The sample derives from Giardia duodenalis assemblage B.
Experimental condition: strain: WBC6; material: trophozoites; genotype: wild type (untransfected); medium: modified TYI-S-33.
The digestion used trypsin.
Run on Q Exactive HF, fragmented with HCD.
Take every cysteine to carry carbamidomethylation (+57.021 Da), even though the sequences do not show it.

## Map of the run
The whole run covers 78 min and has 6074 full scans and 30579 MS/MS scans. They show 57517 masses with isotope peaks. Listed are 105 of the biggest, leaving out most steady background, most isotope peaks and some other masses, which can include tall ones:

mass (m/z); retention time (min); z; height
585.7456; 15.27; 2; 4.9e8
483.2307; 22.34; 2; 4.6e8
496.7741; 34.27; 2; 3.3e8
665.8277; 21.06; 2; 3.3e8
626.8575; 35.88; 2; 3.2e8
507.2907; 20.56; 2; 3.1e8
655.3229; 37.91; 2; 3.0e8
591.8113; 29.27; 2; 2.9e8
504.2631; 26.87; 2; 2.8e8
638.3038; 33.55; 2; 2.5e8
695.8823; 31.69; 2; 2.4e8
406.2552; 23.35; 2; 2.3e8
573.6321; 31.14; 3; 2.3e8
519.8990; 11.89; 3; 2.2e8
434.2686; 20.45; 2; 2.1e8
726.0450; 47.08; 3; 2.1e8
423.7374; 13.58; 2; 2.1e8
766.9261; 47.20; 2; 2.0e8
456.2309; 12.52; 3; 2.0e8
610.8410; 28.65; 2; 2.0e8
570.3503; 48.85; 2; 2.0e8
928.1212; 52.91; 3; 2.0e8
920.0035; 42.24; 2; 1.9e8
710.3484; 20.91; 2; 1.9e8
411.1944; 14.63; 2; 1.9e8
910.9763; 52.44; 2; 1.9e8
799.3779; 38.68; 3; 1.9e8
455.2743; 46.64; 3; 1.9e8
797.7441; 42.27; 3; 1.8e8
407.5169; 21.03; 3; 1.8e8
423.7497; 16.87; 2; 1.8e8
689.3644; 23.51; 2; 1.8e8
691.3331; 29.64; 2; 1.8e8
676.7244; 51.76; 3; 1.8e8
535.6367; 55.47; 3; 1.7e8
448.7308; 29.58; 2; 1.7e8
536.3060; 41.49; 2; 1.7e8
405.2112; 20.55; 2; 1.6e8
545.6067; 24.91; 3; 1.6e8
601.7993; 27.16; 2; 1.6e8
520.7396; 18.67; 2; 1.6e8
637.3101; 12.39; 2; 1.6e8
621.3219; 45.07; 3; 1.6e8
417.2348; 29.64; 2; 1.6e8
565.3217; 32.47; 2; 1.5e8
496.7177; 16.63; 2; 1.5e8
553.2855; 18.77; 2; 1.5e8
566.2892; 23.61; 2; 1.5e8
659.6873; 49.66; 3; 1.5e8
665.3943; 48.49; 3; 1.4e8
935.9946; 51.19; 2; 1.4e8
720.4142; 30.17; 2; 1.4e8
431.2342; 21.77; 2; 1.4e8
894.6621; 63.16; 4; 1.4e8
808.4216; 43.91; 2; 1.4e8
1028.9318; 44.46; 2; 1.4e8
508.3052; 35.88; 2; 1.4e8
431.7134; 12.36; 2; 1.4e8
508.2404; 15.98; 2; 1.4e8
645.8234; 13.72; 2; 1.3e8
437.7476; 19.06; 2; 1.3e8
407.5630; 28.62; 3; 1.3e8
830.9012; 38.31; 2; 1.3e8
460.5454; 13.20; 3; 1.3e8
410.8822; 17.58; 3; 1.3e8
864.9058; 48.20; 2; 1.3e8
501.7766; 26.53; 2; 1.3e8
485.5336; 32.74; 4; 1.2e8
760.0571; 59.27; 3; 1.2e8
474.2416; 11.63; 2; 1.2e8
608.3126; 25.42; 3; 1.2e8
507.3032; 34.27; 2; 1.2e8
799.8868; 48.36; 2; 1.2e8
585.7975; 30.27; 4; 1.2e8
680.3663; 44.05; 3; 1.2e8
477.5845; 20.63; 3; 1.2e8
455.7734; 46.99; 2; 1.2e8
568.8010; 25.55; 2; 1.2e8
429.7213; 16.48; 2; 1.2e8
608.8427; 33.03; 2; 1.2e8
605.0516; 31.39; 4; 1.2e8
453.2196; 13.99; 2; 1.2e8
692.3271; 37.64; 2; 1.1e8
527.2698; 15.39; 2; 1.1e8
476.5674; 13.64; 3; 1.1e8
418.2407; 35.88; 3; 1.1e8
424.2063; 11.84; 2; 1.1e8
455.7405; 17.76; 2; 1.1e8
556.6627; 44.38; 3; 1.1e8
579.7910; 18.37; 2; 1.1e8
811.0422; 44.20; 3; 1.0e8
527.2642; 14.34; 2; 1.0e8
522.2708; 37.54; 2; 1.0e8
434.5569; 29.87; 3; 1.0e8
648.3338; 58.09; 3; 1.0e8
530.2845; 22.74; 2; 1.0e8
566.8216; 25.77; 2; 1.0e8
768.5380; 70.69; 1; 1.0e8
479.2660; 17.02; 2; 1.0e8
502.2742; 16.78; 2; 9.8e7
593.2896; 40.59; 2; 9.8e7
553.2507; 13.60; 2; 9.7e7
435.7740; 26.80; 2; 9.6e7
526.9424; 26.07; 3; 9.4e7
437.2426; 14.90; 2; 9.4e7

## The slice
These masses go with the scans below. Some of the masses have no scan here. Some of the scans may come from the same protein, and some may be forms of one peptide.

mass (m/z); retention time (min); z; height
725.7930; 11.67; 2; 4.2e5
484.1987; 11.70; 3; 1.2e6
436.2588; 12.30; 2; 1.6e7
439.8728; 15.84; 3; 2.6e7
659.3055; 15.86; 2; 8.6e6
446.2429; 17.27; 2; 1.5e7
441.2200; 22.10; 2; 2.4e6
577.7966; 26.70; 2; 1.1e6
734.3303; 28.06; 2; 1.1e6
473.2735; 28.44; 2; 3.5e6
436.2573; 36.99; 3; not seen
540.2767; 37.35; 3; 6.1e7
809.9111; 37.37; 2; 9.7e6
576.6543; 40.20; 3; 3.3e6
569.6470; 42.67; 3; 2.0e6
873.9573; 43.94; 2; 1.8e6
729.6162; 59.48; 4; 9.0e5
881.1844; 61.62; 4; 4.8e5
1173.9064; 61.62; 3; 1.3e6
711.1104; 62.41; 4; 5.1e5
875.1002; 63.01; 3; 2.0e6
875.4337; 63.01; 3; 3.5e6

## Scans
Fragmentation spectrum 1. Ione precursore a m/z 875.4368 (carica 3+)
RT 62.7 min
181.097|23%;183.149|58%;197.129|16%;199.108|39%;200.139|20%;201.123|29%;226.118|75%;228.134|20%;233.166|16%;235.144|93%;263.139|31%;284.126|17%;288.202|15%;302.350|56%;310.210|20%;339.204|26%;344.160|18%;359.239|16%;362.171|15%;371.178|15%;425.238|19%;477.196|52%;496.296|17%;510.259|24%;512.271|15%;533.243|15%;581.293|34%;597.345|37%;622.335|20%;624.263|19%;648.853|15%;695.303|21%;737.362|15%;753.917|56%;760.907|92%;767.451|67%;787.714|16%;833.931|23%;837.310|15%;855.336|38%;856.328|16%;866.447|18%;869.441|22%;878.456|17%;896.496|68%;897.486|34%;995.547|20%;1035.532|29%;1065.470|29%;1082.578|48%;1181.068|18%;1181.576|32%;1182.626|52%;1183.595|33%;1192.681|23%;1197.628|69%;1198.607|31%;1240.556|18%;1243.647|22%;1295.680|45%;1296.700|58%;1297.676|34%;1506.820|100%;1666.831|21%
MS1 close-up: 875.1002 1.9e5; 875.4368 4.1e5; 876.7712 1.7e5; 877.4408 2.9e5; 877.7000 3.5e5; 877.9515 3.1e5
Assigned peaks: 288.20 [y2 +LR] | 359.24 [y3 +A] | 496.30 [y4 +H] | 597.35 [y5 +T] | 767.45 [y7 +GI] | 896.50 [y8 +E] | 995.55 [y9 +V] | 1082.58 [y10 +S] | 1197.63 [y11 +D] | 1296.70 [y12 +V] | 648.85 [y12²⁺] | 1506.82 [y14 +PI] | 753.92 [y14²⁺] | 1666.83 [y15 +C] | 833.93 [y15²⁺] | 869.44 [y16²⁺ +A] | 1181.07 [y21²⁺] | 263.14 [b2 +VY] | 235.14 [a2] | 310.21 [internal PIV] | 344.16 [internal YPT-H2O] | 362.17 [internal YPT] | 425.24 [internal PIVD] | 477.20 [internal PTYD] | 512.27 [internal PIVDS] | 624.26 [internal PTYDF] | 695.30 [internal PTYDFA] | 1181.58 [y21²⁺ 13C]
What it could be:
1. VYPTYDFACPIVDSVEGITHALR isolated at M+1 [99%]

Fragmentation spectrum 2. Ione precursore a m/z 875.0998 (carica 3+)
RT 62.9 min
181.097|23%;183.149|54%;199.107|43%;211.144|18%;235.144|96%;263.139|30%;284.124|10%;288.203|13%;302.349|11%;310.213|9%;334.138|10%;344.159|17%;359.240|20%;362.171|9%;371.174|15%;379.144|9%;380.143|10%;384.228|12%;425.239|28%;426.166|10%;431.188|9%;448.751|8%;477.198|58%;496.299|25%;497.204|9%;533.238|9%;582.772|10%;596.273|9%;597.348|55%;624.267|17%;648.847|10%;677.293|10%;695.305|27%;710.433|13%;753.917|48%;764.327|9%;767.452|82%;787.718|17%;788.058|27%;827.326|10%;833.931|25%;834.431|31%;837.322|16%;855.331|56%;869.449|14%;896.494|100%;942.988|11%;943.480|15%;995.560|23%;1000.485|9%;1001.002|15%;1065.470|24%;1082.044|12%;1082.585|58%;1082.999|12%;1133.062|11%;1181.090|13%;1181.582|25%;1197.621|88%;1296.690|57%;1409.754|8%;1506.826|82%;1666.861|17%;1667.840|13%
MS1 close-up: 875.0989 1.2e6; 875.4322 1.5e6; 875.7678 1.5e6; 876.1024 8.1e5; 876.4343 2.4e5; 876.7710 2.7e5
Assigned peaks: 288.20 [y2 +LR] | 359.24 [y3 +A] | 496.30 [y4 +H] | 597.35 [y5 +T] | 710.43 [y6 +I] | 767.45 [y7 +G] | 384.23 [y7²⁺] | 896.49 [y8 +E] | 448.75 [y8²⁺] | 995.56 [y9 +V] | 1082.59 [y10 +S] | 1197.62 [y11 +D] | 1296.69 [y12 +V] | 648.85 [y12²⁺] | 1506.83 [y14 +PI] | 753.92 [y14²⁺] | 1666.86 [y15 +C] | 833.93 [y15²⁺] | 869.45 [y16²⁺ +A] | 942.99 [y17²⁺ +F] | 1181.09 [y21²⁺] | 787.72 [y21³⁺] | 263.14 [b2 +VY] | 235.14 [a2] | 181.10 [internal PT-H2O] | 183.15 [internal PI-CO] | 199.11 [internal PT] | 211.14 [internal PI] | 310.21 [internal PIV] | 334.14 [internal DFA] | 344.16 [internal YPT-H2O] | 362.17 [internal YPT] | 371.17 [internal CPI] | 379.14 [internal FAC] | 380.14 [internal TYD] | 425.24 [internal PIVD] | 426.17 [internal YDF] | 477.20 [internal PTYD] | 497.20 [internal YDFA] | 624.27 [internal PTYDF] | 695.31 [internal PTYDFA] | 788.06 [y21³⁺ 13C] | 834.43 [y15²⁺ 13C]
What it could be:
1. VYPTYDFACPIVDSVEGITHALR [99%]

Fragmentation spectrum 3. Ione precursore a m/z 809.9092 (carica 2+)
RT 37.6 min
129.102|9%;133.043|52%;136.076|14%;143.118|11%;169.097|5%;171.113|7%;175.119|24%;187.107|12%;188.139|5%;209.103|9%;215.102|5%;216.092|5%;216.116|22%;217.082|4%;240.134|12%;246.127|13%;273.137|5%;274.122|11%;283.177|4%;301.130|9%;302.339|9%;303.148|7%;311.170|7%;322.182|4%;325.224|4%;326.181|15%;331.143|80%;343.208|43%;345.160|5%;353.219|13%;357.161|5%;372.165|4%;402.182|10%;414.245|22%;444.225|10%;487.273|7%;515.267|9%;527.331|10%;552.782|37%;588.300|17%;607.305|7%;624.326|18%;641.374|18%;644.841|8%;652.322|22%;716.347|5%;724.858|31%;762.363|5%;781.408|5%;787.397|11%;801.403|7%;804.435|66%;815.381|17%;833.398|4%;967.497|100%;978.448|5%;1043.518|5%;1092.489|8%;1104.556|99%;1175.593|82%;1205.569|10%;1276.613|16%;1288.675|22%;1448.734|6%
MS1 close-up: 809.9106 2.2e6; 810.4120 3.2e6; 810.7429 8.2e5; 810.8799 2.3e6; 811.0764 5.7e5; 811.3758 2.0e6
Assigned peaks: 175.12 [y1 +R] | 343.21 [y3 +PA] | 414.25 [y4 +A] | 527.33 [y5 +L] | 641.37 [y6 +N] | 804.44 [y7 +Y] | 967.50 [y8 +Y] | 1104.56 [y9 +H] | 552.78 [y9²⁺] | 1175.59 [y10 +A] | 588.30 [y10²⁺] | 1288.68 [y11 +I] | 644.84 [y11²⁺] | 724.86 [y12²⁺ +C] | 171.11 [b2 +GL] | 331.14 [b3 +C] | 444.23 [b4 +I] | 515.27 [b5 +A] | 652.32 [b6 +H] | 815.38 [b7 +Y] | 978.45 [b8 +Y] | 1092.49 [b9 +N] | 1205.57 [b10 +L] | 1276.61 [b11 +A] | 326.18 [y3-NH3] | 716.35 [y12-NH3²⁺] | 143.12 [a2] | 303.15 [a3] | 624.33 [a6] | 801.40 [precursor-NH3²⁺] | 169.10 [internal AP] | 209.10 [internal AH] | 240.13 [internal APA] | 246.13 [internal LC-CO] | 273.14 [internal HY-CO] | 274.12 [internal LC] | 301.13 [internal HY] | 345.16 [internal CIA] | 353.22 [internal LAPA] | 372.17 [internal AHY] | 133.04 [imm C(cam)] | 136.08 [imm Y]
What it could be:
1. GLCIAHYYNLAPAR [99%]

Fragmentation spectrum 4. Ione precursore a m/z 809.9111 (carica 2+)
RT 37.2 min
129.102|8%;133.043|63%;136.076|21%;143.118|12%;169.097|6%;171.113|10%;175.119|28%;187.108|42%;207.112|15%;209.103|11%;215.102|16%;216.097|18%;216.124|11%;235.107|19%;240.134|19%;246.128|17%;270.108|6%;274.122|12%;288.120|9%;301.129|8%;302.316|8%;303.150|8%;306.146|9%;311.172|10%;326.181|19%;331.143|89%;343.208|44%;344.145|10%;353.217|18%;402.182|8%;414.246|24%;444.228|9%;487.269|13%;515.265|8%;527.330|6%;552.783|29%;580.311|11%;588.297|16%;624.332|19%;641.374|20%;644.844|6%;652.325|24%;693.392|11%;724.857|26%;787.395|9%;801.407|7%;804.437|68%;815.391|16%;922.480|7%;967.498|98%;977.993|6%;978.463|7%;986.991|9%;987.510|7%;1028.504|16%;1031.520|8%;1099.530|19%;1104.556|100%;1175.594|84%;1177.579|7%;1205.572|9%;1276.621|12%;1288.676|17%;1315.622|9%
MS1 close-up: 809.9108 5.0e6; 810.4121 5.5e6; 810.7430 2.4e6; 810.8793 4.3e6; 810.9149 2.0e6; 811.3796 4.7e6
Same precursor as scan 3 and at about the same time. Recurring here: that scan's y8, y9, y9²⁺, y10, y10²⁺, y11, y11²⁺ and y12²⁺.
Assigned peaks: 175.12 [y1 +R] | 343.21 [y3 +PA] | 414.25 [y4 +A] | 527.33 [y5 +L] | 641.37 [y6 +N] | 804.44 [y7 +Y] | 967.50 [y8 +Y] | 1104.56 [y9 +H] | 552.78 [y9²⁺] | 1175.59 [y10 +A] | 588.30 [y10²⁺] | 1288.68 [y11 +I] | 644.84 [y11²⁺] | 724.86 [y12²⁺ +C] | 171.11 [b2 +GL] | 331.14 [b3 +C] | 444.23 [b4 +I] | 515.27 [b5 +A] | 652.33 [b6 +H] | 815.39 [b7 +Y] | 1205.57 [b10 +YNL] | 1276.62 [b11 +A] | 326.18 [y3-NH3] | 143.12 [a2] | 303.15 [a3] | 487.27 [a5] | 624.33 [a6] | 787.40 [a7] | 1177.58 [a10] | 169.10 [internal AP] | 209.10 [internal AH] | 240.13 [internal APA] | 246.13 [internal LC-CO] | 274.12 [internal LC] | 301.13 [internal HY] | 353.22 [internal LAPA] | 133.04 [imm C(cam)] | 136.08 [imm Y]
What it could be:
1. GLCIAHYYNLAPAR [99%]
Looks chimeric with: YAASEAGYDIGSAFAK/2 at m/z 810.88, with 235.11 [b2] | 306.15 [b3] | 580.31 [y6] | 693.39 [y7] | 1028.50 [y10] | 1315.62 [y13]

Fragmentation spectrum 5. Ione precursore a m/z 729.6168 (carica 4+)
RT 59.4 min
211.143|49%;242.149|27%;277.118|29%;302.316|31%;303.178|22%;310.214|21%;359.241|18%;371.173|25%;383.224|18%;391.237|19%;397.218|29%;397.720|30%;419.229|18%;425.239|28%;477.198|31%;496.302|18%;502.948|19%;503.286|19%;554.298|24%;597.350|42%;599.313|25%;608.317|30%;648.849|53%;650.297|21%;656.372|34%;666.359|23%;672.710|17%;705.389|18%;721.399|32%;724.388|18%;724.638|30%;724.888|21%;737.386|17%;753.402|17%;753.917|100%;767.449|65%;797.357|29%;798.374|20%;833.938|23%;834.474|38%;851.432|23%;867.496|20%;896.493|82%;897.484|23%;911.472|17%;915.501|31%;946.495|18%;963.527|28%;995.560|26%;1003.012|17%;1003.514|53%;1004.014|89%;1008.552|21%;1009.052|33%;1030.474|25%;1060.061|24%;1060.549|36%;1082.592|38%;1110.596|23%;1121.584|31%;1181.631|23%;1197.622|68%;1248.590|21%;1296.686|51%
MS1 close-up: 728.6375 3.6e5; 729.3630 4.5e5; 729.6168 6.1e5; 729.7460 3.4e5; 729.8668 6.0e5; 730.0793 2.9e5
Assigned peaks: 359.24 [y3 +ALR] | 496.30 [y4 +H] | 597.35 [y5 +T] | 767.45 [y7 +GI] | 896.49 [y8 +E] | 995.56 [y9 +V] | 1082.59 [y10 +S] | 1197.62 [y11 +D] | 599.31 [y11²⁺] | 1296.69 [y12 +V] | 648.85 [y12²⁺] | 705.39 [y13²⁺ +I] | 753.92 [y14²⁺ +P] | 502.95 [y14³⁺] | 833.94 [y15²⁺ +C] | 391.24 [b3 +YKV] | 554.30 [b4 +Y] | 1030.47 [b8] | 1248.59 [b10 +FA] | 310.21 [internal PIV] | 371.17 [internal CPI] | 425.24 [internal PIVD] | 477.20 [internal PTYD] | 503.29 [y14³⁺ 13C]
What it could be:
1. YKVYPTYDFACPIVDSVEGITHALR isolated at M+1 [99%]

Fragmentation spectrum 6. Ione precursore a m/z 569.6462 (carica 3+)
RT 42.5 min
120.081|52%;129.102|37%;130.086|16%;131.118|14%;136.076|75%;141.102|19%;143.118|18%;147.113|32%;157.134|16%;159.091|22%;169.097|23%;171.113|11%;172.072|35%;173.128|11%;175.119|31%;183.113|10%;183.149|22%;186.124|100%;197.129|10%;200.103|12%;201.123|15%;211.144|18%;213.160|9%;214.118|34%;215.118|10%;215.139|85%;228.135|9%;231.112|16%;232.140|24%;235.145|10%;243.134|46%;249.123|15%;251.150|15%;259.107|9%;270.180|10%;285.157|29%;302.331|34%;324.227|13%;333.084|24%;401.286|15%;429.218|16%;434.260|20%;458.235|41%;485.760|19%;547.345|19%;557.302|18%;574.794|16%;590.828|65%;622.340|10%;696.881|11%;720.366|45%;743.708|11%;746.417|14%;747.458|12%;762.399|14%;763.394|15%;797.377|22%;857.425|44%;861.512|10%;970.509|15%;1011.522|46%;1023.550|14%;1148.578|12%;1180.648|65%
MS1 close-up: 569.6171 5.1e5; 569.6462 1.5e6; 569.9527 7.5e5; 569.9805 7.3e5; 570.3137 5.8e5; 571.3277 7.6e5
Assigned peaks: 175.12 [y1 +R] | 232.14 [y2 +G] | 458.24 [y4 +PE] | 557.30 [y5 +V] | 720.37 [y6 +Y] | 857.43 [y7 +H] | 429.22 [y7²⁺] | 970.51 [y8 +L] | 485.76 [y8²⁺] | 1180.65 [y10 +PI] | 590.83 [y10²⁺] | 243.13 [b2 +LE] | 215.14 [a2] | 285.16 [internal NGI] | 324.23 [internal IPI] | 136.08 [imm Y]
What it could be:
1. LENGIPILHYVPEGR [99%]

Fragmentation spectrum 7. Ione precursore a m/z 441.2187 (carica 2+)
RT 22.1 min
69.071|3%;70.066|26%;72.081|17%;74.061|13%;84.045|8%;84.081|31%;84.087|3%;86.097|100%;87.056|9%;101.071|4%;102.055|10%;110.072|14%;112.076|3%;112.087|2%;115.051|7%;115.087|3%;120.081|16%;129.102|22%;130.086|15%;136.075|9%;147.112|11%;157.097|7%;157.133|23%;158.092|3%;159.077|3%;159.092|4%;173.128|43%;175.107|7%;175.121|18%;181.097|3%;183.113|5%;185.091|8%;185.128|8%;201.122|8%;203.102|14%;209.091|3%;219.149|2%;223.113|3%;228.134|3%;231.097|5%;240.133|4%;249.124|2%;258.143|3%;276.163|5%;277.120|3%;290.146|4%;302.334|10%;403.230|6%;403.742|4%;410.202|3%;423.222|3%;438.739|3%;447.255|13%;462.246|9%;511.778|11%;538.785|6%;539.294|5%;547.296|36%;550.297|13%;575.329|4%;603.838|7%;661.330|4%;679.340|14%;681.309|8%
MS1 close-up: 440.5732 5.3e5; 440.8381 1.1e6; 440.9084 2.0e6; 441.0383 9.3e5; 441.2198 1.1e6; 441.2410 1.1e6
Assigned peaks: 175.12 [y1 +R] | 290.15 [y2 +D] | 403.23 [y3 +L] | 550.30 [y4 +F] | 679.34 [y5 +E] | 203.10 [b2 +TT] | 158.09 [y1-NH3] | 661.33 [y5-H2O] | 185.09 [b2-H2O] | 74.06 [a1] | 175.11 [a2] | 84.05 [imm E-H2O] | 86.10 [imm L/I] | 102.06 [imm E] | 112.09 [imm R-NH3] | 120.08 [imm F]
What it could be:
1. TTEFLDR [90%]

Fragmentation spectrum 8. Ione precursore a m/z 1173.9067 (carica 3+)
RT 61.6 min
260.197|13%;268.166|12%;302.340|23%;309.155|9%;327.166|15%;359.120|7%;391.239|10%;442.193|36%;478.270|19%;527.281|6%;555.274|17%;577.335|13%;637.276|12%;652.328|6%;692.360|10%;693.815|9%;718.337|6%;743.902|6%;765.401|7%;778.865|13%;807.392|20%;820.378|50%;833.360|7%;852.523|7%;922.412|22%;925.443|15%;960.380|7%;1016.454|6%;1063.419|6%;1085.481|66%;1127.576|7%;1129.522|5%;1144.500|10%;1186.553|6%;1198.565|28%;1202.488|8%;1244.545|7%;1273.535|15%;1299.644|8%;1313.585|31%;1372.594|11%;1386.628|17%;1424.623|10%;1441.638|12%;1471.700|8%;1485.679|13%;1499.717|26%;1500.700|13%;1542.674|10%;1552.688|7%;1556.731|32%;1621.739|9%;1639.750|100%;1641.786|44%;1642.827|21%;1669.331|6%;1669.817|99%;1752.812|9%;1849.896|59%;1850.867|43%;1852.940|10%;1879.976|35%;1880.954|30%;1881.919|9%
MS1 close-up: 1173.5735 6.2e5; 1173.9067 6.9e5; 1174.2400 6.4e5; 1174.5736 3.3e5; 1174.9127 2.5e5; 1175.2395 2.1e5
Assigned peaks: 260.20 [y2 +IK] | 391.24 [y3 +M] | 478.27 [y4 +S] | 577.34 [y5 +V] | 692.36 [y6 +D] | 807.39 [y7 +D] | 922.41 [y8 +D] | 1085.48 [y9 +Y] | 1198.57 [y10 +I] | 1313.59 [y11 +D] | 1441.64 [y12 +Q] | 1542.67 [y13 +T] | 1639.75 [y14 +P] | 820.38 [y14²⁺] | 1752.81 [y15 +L] | 1849.90 [y16 +P] | 925.44 [y16²⁺] | 1144.50 [b11] | 1273.54 [b12 +E] | 637.28 [b12²⁺] | 1386.63 [b13 +L] | 693.82 [b13²⁺] | 1499.72 [b14 +L] | 1556.73 [b15 +G] | 778.87 [b15²⁺] | 1669.82 [b16 +L] | 1879.98 [b18 +PL] | 1471.70 [b27²⁺] | 1424.62 [y12-NH3] | 1621.74 [y14-H2O] | 268.17 [internal GLP] | 309.16 [internal PTQ-H2O] | 327.17 [internal PTQ] | 359.12 [internal ADGD] | 442.19 [internal PTQD] | 555.27 [internal PTQDI] | 652.33 [internal PLPTQD] | 718.34 [internal PTQDIY]
What it could be:
1. AIADGDCDGLRELLGLPLPTQDIYDDDVSMIK isolated at M+1 [99%]

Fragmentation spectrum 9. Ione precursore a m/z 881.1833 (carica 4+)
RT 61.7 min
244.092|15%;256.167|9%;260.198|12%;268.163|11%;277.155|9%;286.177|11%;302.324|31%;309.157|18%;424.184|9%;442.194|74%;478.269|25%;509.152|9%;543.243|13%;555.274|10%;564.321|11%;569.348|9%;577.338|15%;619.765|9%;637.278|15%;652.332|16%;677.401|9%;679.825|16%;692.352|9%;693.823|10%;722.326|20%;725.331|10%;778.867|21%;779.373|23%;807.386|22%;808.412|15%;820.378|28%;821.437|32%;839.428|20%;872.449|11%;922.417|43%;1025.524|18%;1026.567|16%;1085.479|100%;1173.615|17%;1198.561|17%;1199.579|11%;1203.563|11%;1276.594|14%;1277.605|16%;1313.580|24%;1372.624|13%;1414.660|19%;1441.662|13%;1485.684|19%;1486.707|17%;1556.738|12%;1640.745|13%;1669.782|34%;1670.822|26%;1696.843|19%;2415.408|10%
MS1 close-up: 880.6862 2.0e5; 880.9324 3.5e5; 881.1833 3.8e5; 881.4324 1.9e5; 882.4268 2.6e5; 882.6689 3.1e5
Assigned peaks: 260.20 [y2 +IK] | 478.27 [y4 +SM] | 577.34 [y5 +V] | 692.35 [y6 +D] | 807.39 [y7 +D] | 922.42 [y8 +D] | 1085.48 [y9 +Y] | 1198.56 [y10 +I] | 1313.58 [y11 +D] | 1441.66 [y12 +Q] | 820.38 [y14²⁺ +PT] | 256.17 [b3 +AIA] | 543.24 [b6 +DGD] | 637.28 [b12²⁺] | 693.82 [b13²⁺ +L] | 1556.74 [b15 +LG] | 778.87 [b15²⁺] | 244.09 [internal ADG] | 268.16 [internal GLP] | 442.19 [internal PTQD] | 509.15 [internal YDDD] | 555.27 [internal PTQDI] | 652.33 [internal PLPTQD] | 779.37 [b15²⁺ 13C]
What it could be:
1. AIADGDCDGLRELLGLPLPTQDIYDDDVSMIK isolated at M+3 [99%]

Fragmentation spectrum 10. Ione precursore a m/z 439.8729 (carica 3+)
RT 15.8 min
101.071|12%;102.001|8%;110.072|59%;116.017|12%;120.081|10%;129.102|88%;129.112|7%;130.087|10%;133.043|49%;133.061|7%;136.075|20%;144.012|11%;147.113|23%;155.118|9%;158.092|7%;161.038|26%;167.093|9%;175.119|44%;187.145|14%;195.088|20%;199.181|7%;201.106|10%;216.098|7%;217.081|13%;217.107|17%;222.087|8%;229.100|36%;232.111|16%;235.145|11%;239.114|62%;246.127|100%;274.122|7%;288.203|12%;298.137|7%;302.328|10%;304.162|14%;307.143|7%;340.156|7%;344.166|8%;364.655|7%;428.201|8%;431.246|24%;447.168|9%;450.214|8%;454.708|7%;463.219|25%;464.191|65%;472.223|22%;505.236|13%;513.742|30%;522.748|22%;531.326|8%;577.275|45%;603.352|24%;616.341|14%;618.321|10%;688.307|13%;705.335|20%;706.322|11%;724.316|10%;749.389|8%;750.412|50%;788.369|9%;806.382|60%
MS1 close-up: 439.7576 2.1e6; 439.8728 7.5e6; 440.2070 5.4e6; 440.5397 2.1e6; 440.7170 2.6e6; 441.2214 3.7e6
Assigned peaks: 175.12 [y1 +R] | 304.16 [y2 +E] | 464.19 [y3 +C] | 577.28 [y4 +I] | 705.34 [y5 +Q] | 806.38 [y6 +T] | 472.22 [y7²⁺ +H] | 522.75 [y8²⁺ +T] | 274.12 [b2 +CI] | 307.14 [b5²⁺ +THT] | 158.09 [y1-NH3] | 447.17 [y3-NH3] | 688.31 [y5-NH3] | 344.17 [y5-H2O²⁺] | 788.37 [y6-H2O] | 463.22 [y7-H2O²⁺] | 513.74 [y8-H2O²⁺] | 298.14 [b5-H2O²⁺] | 133.04 [a1] | 246.13 [a2] | 239.11 [internal TH] | 101.07 [imm Q] | 110.07 [imm H] | 129.11 [imm R]
What it could be:
1. CITHTQICER [99%]

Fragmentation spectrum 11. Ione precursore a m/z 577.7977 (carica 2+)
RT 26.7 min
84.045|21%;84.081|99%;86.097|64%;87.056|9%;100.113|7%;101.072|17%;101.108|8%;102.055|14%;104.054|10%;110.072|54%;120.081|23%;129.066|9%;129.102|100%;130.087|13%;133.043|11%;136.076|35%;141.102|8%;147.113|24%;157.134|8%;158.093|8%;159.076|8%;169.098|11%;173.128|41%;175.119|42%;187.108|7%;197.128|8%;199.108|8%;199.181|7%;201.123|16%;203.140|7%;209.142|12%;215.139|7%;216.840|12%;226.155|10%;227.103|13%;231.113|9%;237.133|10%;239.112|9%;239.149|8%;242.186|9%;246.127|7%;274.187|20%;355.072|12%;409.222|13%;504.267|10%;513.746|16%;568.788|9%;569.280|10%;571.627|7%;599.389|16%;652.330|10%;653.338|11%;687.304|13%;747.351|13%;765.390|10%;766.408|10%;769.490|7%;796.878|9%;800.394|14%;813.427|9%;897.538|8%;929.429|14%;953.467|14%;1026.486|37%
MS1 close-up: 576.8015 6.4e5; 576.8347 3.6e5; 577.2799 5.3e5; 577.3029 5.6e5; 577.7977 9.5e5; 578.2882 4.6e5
Assigned peaks: 175.12 [y1 +R] | 409.22 [y3 +FS] | 687.30 [y5 +YD] | 800.39 [y6 +L] | 929.43 [y7 +E] | 1026.49 [y8 +P] | 513.75 [y8²⁺] | 226.16 [b2 +KP] | 158.09 [y1-NH3] | 101.11 [a1] | 568.79 [precursor-H2O²⁺] | 569.28 [precursor-NH3²⁺] | 84.05 [imm E-H2O] | 84.08 [imm K-NH3] | 86.10 [imm L/I] | 102.06 [imm E] | 120.08 [imm F] | 136.08 [imm Y]
What it could be:
1. KPELYDFSR [99%]

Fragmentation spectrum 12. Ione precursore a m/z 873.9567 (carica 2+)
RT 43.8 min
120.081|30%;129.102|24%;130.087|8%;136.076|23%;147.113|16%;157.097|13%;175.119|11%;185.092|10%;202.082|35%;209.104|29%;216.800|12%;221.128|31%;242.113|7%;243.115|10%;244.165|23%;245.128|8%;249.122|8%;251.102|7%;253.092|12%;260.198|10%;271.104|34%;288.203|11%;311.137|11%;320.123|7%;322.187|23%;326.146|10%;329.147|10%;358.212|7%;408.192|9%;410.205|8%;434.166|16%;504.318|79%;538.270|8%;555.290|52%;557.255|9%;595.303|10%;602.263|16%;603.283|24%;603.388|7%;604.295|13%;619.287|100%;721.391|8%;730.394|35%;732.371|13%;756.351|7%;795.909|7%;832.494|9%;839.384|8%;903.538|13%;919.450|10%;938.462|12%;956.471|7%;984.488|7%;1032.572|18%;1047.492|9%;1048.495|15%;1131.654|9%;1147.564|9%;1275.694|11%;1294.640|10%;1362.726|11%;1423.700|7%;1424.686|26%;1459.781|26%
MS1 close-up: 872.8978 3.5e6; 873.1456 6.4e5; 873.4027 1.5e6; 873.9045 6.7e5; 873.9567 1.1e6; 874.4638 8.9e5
Assigned peaks: 147.11 [y1 +K] | 260.20 [y2 +L] | 504.32 [y4 +PF] | 603.39 [y5 +V] | 832.49 [y7 +QT] | 903.54 [y8 +A] | 1032.57 [y9 +E] | 1275.69 [y12 +GSV] | 1362.73 [y13 +S] | 1459.78 [y14 +P] | 730.39 [y14²⁺] | 795.91 [y15²⁺ +M] | 157.10 [b2 +GV] | 130.09 [y1-NH3] | 721.39 [y14-H2O²⁺] | 129.10 [a2] | 242.11 [internal PSG] | 311.14 [internal EAQ-H2O] | 329.15 [internal EAQ] | 358.21 [internal PFL] | 557.26 [internal PSGSVE] | 120.08 [imm F]
What it could be:
1. GVMPSGSVEAQTVPFLK [99%]
Looks chimeric with: NSSYFVEWIPNNM(ox)K/2 at m/z 872.90, with 202.08 [b2] | 408.19 [y3] | 619.29 [y5] | 732.37 [y6] | 1047.49 [y8]

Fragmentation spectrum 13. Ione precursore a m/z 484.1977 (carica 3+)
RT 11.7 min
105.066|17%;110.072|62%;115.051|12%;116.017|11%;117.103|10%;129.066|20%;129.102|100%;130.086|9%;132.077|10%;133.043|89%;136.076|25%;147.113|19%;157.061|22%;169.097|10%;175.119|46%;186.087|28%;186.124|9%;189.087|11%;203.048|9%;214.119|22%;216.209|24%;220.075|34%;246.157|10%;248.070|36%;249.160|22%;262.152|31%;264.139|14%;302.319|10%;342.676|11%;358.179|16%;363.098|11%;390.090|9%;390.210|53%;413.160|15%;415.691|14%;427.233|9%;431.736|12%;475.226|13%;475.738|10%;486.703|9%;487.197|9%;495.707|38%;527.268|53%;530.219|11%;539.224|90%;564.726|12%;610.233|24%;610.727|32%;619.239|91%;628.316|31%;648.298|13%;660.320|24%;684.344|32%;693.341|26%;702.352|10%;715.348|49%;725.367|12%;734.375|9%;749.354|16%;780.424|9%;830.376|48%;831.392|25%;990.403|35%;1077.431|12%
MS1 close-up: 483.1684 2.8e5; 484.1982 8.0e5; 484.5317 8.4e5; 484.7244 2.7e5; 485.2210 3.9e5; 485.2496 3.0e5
Assigned peaks: 175.12 [y1 +R] | 262.15 [y2 +S] | 390.21 [y3 +Q] | 527.27 [y4 +H] | 264.14 [y4²⁺] | 628.32 [y5 +T] | 715.35 [y6 +S] | 358.18 [y6²⁺] | 830.38 [y7 +D] | 415.69 [y7²⁺] | 990.40 [y8 +C] | 495.71 [y8²⁺] | 1077.43 [y9 +S] | 539.22 [y9²⁺] | 619.24 [y10²⁺ +C] | 413.16 [y10³⁺] | 115.05 [b2 +GG] | 214.12 [b3 +V] | 486.70 [y8-H2O²⁺] | 487.20 [y8-NH3²⁺] | 530.22 [y9-H2O²⁺] | 610.23 [y10-H2O²⁺] | 610.73 [y10-NH3²⁺] | 186.12 [a3] | 189.09 [internal ST] | 220.08 [internal CS-CO] | 248.07 [internal CS] | 363.10 [internal SCD] | 110.07 [imm H] | 133.04 [imm C(cam)]
What it could be:
1. GGVCSCDSTHQSR [99%]

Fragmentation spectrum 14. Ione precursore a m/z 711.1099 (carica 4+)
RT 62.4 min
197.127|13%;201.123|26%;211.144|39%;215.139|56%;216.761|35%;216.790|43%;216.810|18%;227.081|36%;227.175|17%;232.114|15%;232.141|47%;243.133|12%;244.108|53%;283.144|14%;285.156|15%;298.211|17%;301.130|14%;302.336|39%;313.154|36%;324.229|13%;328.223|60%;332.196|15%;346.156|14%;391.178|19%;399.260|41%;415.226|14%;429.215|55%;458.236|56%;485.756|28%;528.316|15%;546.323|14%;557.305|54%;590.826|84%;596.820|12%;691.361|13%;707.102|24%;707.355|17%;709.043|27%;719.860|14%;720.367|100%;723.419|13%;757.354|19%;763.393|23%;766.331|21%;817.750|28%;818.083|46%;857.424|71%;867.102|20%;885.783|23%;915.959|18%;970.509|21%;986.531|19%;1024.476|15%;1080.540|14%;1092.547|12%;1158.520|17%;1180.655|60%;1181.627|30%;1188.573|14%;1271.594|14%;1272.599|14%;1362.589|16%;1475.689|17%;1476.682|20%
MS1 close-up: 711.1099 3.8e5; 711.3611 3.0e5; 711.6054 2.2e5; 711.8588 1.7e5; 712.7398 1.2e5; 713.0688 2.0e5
Against scan 6, this peptide measures about 1134.49 Da heavier. Recurring here: that scan's y5, y6, y7, y7²⁺, y8, y8²⁺, y10 and y10²⁺.
Assigned peaks: 232.14 [y2 +GR] | 458.24 [y4 +PE] | 557.31 [y5 +V] | 720.37 [y6 +Y] | 857.42 [y7 +H] | 429.22 [y7²⁺] | 970.51 [y8 +L] | 485.76 [y8²⁺] | 1180.66 [y10 +PI] | 590.83 [y10²⁺] | 709.04 [y18³⁺] | 763.39 [y19³⁺ +Y] | 817.75 [y20³⁺ +Y] | 885.78 [y22³⁺ +GF] | 244.11 [b2 +WG] | 391.18 [b3 +F] | 766.33 [b12-NH3²⁺] | 197.13 [internal VP] | 211.14 [internal IP] | 215.14 [internal LE-CO] | 227.18 [internal IL] | 243.13 [internal LE] | 285.16 [internal NGI] | 301.13 [internal HY] | 324.23 [internal IPI] | 723.42 [internal PILHYV] | 818.08 [y20³⁺ 13C]
What it could be:
1. WGFYYFDRLENGIPILHYVPEGR [99%]

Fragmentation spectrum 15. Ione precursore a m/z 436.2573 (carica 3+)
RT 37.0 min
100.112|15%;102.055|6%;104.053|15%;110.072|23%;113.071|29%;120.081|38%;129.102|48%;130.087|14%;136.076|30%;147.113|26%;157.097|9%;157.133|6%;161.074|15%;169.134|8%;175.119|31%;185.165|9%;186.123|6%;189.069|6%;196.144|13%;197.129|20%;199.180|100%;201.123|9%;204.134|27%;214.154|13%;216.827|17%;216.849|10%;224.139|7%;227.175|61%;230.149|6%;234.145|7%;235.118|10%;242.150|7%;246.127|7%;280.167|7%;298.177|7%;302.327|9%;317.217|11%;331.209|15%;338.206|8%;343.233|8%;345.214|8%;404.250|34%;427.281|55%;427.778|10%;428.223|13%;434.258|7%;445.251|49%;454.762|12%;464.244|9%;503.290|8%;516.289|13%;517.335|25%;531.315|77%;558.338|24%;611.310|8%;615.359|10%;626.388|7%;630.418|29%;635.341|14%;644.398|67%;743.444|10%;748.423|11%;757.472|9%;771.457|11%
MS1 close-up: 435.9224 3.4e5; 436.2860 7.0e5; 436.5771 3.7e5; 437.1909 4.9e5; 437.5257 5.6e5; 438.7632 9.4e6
Assigned peaks: 175.12 [y1 +R] | 331.21 [y3 +GV] | 445.25 [y4 +N] | 558.34 [y5 +L] | 230.15 [b2 +TK] | 343.23 [b3 +I] | 635.34 [b5 +YE] | 748.42 [b6 +I] | 428.22 [y4-NH3] | 102.06 [imm E] | 136.08 [imm Y]
What it could be:
1. TKIYEILNGVR isolated at M+1 [99%]

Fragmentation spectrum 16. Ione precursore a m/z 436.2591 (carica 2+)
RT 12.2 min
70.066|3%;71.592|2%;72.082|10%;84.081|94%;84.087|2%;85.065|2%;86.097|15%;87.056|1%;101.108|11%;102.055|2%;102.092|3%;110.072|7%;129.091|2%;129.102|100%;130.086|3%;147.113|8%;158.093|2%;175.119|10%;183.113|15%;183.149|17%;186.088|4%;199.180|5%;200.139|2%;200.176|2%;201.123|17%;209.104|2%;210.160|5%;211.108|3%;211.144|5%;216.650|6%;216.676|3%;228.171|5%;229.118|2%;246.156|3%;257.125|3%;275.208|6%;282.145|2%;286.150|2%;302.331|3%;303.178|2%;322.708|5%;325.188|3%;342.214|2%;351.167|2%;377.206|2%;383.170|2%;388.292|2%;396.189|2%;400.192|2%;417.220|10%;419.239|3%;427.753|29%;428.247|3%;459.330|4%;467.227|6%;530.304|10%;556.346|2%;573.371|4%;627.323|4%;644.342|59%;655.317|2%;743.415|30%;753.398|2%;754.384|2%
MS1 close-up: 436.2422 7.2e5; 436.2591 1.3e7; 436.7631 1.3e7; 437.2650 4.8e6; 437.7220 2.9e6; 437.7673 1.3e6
Assigned peaks: 175.12 [y1 +R] | 303.18 [y2 +Q] | 417.22 [y3 +N] | 530.30 [y4 +L] | 644.34 [y5 +N] | 743.42 [y6 +V] | 228.17 [b2 +KV] | 342.21 [b3 +N] | 158.09 [y1-NH3] | 286.15 [y2-NH3] | 400.19 [y3-NH3] | 627.32 [y5-NH3] | 210.16 [b2-H2O] | 211.14 [b2-NH3] | 325.19 [b3-NH3] | 101.11 [a1] | 200.18 [a2] | 72.08 [imm V] | 84.08 [imm K-NH3] | 86.10 [imm L/I] | 87.06 [imm N]
What it could be:
1. KVNLNQR [99%]

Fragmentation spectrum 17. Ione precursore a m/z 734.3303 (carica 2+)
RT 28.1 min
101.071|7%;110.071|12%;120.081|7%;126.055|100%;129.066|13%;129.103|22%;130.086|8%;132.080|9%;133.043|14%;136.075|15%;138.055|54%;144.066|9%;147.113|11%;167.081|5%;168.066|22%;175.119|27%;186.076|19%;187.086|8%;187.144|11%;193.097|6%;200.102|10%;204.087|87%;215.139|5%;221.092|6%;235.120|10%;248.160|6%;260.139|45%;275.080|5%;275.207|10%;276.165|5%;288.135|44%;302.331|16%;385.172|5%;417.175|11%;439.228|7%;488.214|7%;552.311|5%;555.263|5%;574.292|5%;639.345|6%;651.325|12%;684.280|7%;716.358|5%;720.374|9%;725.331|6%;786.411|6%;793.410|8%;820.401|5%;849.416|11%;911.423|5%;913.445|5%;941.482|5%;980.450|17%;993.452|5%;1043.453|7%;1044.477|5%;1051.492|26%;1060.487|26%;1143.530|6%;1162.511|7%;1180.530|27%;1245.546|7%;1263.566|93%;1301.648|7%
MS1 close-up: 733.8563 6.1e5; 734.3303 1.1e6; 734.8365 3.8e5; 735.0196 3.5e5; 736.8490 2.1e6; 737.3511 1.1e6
Assigned peaks: 147.11 [y1 +K] | 275.21 [y2 +K] | 720.37 [y6] | 849.42 [y7 +E] | 980.45 [y8 +M] | 1051.49 [y9 +A] | 1180.53 [y10 +E] | 288.14 [b2 +TW] | 417.18 [b3 +E] | 488.21 [b4 +A] | 129.10 [y1-H2O] | 130.09 [y1-NH3] | 1162.51 [y10-H2O] | 260.14 [a2] | 725.33 [precursor-H2O²⁺] | 133.04 [imm C(cam)]
What it could be:
1. TWEAMEACVDKK [90%]

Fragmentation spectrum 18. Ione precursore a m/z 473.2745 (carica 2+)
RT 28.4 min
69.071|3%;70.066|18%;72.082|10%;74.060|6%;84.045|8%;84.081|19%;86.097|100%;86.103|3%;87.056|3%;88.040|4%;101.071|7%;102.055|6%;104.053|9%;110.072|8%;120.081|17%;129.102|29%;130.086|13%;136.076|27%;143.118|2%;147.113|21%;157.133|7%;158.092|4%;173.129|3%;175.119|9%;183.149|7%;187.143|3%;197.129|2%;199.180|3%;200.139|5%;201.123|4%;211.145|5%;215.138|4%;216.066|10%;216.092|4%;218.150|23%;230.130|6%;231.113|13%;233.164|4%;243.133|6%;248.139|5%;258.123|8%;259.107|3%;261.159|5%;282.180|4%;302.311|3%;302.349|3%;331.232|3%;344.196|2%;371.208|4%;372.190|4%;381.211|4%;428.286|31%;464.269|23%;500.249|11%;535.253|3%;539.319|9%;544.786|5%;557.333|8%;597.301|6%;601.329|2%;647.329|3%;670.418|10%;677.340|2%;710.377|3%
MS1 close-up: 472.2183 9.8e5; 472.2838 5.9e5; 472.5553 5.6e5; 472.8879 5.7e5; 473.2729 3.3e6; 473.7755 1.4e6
Assigned peaks: 147.11 [y1 +K] | 218.15 [y2 +A] | 331.23 [y3 +I] | 428.29 [y4 +P] | 557.33 [y5 +E] | 670.42 [y6 +I] | 129.10 [y1-H2O] | 130.09 [y1-NH3] | 200.14 [y2-H2O] | 201.12 [y2-NH3] | 539.32 [y5-H2O] | 258.12 [b2-H2O] | 259.11 [b2-NH3] | 371.21 [b3-H2O] | 372.19 [b3-NH3] | 500.25 [b4-H2O] | 597.30 [b5-H2O] | 710.38 [b6-H2O] | 101.07 [a1] | 248.14 [a2] | 464.27 [precursor-H2O²⁺] | 183.15 [internal PI-CO] | 211.15 [internal PI] | 215.14 [internal IE-CO] | 233.16 [internal FI-CO] | 243.13 [internal IE] | 261.16 [internal FI] | 282.18 [internal PIA] | 70.07 [imm P] | 84.05 [imm E-H2O] | 84.08 [imm K-NH3] | 86.10 [imm L/I] | 102.06 [imm E] | 120.08 [imm F]
What it could be:
1. QFIEPIAK [99%]

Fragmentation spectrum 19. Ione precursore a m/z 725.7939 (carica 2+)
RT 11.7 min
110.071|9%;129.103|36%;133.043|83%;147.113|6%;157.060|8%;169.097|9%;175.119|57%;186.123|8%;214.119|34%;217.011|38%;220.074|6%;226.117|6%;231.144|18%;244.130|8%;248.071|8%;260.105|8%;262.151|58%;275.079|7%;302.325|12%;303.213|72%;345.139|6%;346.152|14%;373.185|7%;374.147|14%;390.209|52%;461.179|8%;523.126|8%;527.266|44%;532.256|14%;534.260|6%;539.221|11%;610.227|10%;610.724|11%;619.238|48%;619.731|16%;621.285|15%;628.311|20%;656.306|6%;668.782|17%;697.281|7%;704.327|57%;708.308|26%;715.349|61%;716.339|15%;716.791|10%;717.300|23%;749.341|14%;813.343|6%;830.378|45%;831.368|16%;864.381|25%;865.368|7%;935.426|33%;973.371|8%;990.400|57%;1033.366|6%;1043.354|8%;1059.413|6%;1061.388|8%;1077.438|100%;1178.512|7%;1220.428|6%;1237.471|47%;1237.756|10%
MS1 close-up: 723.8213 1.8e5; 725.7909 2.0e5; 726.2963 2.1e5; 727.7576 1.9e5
The same neutral mass as scan 13, in a different charge state and at about the same time. The peaks in common include that scan's y4, y5, y6, y7, y8, y9, y9²⁺ and y10²⁺.
Assigned peaks: 175.12 [y1 +R] | 262.15 [y2 +S] | 390.21 [y3 +Q] | 527.27 [y4 +H] | 628.31 [y5 +T] | 715.35 [y6 +S] | 830.38 [y7 +D] | 990.40 [y8 +C] | 1077.44 [y9 +S] | 539.22 [y9²⁺] | 1237.47 [y10 +C] | 619.24 [y10²⁺] | 668.78 [y11²⁺ +V] | 697.28 [y12²⁺ +G] | 214.12 [b3 +GGV] | 374.15 [b4 +C] | 461.18 [b5 +S] | 1061.39 [b10] | 373.19 [y3-NH3] | 813.34 [y7-NH3] | 973.37 [y8-NH3] | 1059.41 [y9-H2O] | 1220.43 [y10-NH3] | 610.23 [y10-H2O²⁺] | 610.72 [y10-NH3²⁺] | 1043.35 [b10-H2O] | 186.12 [a3] | 346.15 [a4] | 716.79 [precursor-H2O²⁺] | 220.07 [internal CS-CO] | 248.07 [internal CS] | 260.11 [internal VC] | 523.13 [internal CSCD] | 110.07 [imm H] | 133.04 [imm C(cam)]
What it could be:
1. GGVCSCDSTHQSR [99%]

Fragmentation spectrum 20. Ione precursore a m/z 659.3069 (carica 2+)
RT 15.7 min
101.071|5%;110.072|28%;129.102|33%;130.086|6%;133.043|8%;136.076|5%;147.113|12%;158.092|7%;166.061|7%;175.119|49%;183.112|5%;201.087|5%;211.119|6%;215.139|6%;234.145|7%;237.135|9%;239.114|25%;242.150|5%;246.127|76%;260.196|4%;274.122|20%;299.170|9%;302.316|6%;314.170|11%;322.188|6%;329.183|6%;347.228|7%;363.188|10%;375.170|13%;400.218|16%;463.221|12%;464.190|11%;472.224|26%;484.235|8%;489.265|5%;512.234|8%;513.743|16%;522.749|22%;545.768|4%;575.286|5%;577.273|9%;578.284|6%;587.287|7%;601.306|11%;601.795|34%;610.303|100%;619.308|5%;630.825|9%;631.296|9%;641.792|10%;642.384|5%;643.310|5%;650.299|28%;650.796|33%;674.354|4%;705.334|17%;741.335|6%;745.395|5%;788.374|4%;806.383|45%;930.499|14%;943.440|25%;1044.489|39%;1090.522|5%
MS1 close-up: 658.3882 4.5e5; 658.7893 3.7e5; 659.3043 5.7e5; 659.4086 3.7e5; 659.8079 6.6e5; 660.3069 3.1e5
The same neutral mass as scan 10, at another charge and at about the same time. Recurring here: that scan's b2, y1, y3, y4, y5, y6, y7²⁺ and y8²⁺.
Assigned peaks: 175.12 [y1 +R] | 464.19 [y3 +CE] | 577.27 [y4 +I] | 705.33 [y5 +Q] | 806.38 [y6 +T] | 943.44 [y7 +H] | 472.22 [y7²⁺] | 1044.49 [y8 +T] | 522.75 [y8²⁺] | 274.12 [b2 +CI] | 375.17 [b3 +T] | 512.23 [b4 +H] | 741.34 [b6 +TQ] | 158.09 [y1-NH3] | 788.37 [y6-H2O] | 463.22 [y7-H2O²⁺] | 513.74 [y8-H2O²⁺] | 133.04 [a1] | 246.13 [a2] | 484.24 [a4] | 650.30 [precursor-H2O²⁺] | 650.80 [precursor-NH3²⁺] | 211.12 [internal TH-CO] | 215.14 [internal IT] | 239.11 [internal TH] | 242.15 [internal QI] | 101.07 [imm Q] | 110.07 [imm H]
What it could be:
1. CITHTQICER [99%]

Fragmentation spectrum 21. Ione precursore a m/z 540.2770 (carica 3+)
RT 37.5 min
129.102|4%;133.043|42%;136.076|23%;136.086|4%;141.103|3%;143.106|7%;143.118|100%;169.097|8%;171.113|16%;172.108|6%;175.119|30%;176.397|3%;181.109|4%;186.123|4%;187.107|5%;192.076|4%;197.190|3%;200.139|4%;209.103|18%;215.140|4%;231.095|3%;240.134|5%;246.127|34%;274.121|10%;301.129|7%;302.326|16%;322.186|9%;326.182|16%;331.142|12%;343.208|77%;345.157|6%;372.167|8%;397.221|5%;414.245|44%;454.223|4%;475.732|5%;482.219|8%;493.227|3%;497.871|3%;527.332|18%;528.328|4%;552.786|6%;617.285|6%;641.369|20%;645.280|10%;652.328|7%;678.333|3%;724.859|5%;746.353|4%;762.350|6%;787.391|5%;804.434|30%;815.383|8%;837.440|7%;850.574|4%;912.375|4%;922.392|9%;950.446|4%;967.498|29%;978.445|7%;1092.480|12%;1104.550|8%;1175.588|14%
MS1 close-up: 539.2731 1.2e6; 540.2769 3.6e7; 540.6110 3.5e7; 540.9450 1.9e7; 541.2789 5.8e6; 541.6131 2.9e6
The same neutral mass as scan 4, in a different charge state and at about the same time. Recurring here: that scan's y5, y6, y7, y8, y9, y9²⁺, y10 and y12²⁺.
Assigned peaks: 175.12 [y1 +R] | 343.21 [y3 +PA] | 172.11 [y3²⁺] | 414.25 [y4 +A] | 527.33 [y5 +L] | 641.37 [y6 +N] | 804.43 [y7 +Y] | 967.50 [y8 +Y] | 1104.55 [y9 +H] | 552.79 [y9²⁺] | 1175.59 [y10 +A] | 724.86 [y12²⁺ +CI] | 171.11 [b2 +GL] | 331.14 [b3 +C] | 652.33 [b6 +IAH] | 815.38 [b7 +Y] | 978.45 [b8 +Y] | 1092.48 [b9 +N] | 326.18 [y3-NH3] | 397.22 [y4-NH3] | 475.73 [y8-NH3²⁺] | 678.33 [b12-H2O²⁺] | 143.12 [a2] | 787.39 [a7] | 141.10 [internal AP-CO] | 169.10 [internal AP] | 181.11 [internal AH-CO] | 209.10 [internal AH] | 240.13 [internal APA] | 246.13 [internal LC-CO] | 274.12 [internal LC] | 301.13 [internal HY] | 322.19 [internal IAH] | 345.16 [internal CIA] | 372.17 [internal AHY] | 482.22 [internal CIAH] | 133.04 [imm C(cam)] | 136.08 [imm Y]
What it could be:
1. GLCIAHYYNLAPAR [99%]

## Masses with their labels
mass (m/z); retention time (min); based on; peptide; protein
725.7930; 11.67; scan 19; GGVCSCDSTHQSR; -
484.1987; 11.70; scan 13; GGVCSCDSTHQSR; -
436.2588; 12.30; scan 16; KVNLNQR; -
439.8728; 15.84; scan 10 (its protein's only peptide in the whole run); CITHTQICER; 40S ribosomal protein S25 (A0A132NP88) (rests on one peptide)
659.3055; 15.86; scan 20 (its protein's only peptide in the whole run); CITHTQICER; 40S ribosomal protein S25 (A0A132NP88) (rests on one peptide)
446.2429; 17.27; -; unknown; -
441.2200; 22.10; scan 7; TTEFLDR; glutamate--tRNA ligase (A0A132NUP5)
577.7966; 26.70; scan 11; KPELYDFSR; glutamate--tRNA ligase (A0A132NUP5)
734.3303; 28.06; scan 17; TWEAMEACVDKK; -
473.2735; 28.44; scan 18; QFIEPIAK; glutamate--tRNA ligase (A0A132NUP5)
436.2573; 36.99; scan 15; TKIYEILNGVR isolated at M+1; -
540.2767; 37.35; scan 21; GLCIAHYYNLAPAR; -
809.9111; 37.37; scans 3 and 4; GLCIAHYYNLAPAR; -
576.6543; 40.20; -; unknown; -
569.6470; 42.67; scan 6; LENGIPILHYVPEGR; glutamate--tRNA ligase (A0A132NUP5)
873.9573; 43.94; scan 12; GVMPSGSVEAQTVPFLK; -
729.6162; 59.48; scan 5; YKVYPTYDFACPIVDSVEGITHALR isolated at M+1; glutamate--tRNA ligase (A0A132NUP5)
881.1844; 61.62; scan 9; AIADGDCDGLRELLGLPLPTQDIYDDDVSMIK isolated at M+3; -
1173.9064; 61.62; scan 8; AIADGDCDGLRELLGLPLPTQDIYDDDVSMIK isolated at M+1; -
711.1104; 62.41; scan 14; WGFYYFDRLENGIPILHYVPEGR; glutamate--tRNA ligase (A0A132NUP5)
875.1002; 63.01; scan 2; VYPTYDFACPIVDSVEGITHALR; glutamate--tRNA ligase (A0A132NUP5)
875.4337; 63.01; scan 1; VYPTYDFACPIVDSVEGITHALR isolated at M+1; glutamate--tRNA ligase (A0A132NUP5)

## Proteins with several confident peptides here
- Scans 1, 2, 5, 6, 7, 11, 14 and 18: 7 peptides of glutamate--tRNA ligase (QR46_2235, A0A132NUP5). These scans cover residues 358-389, 404-412, 485-492 and 667-689 of its 702 residues.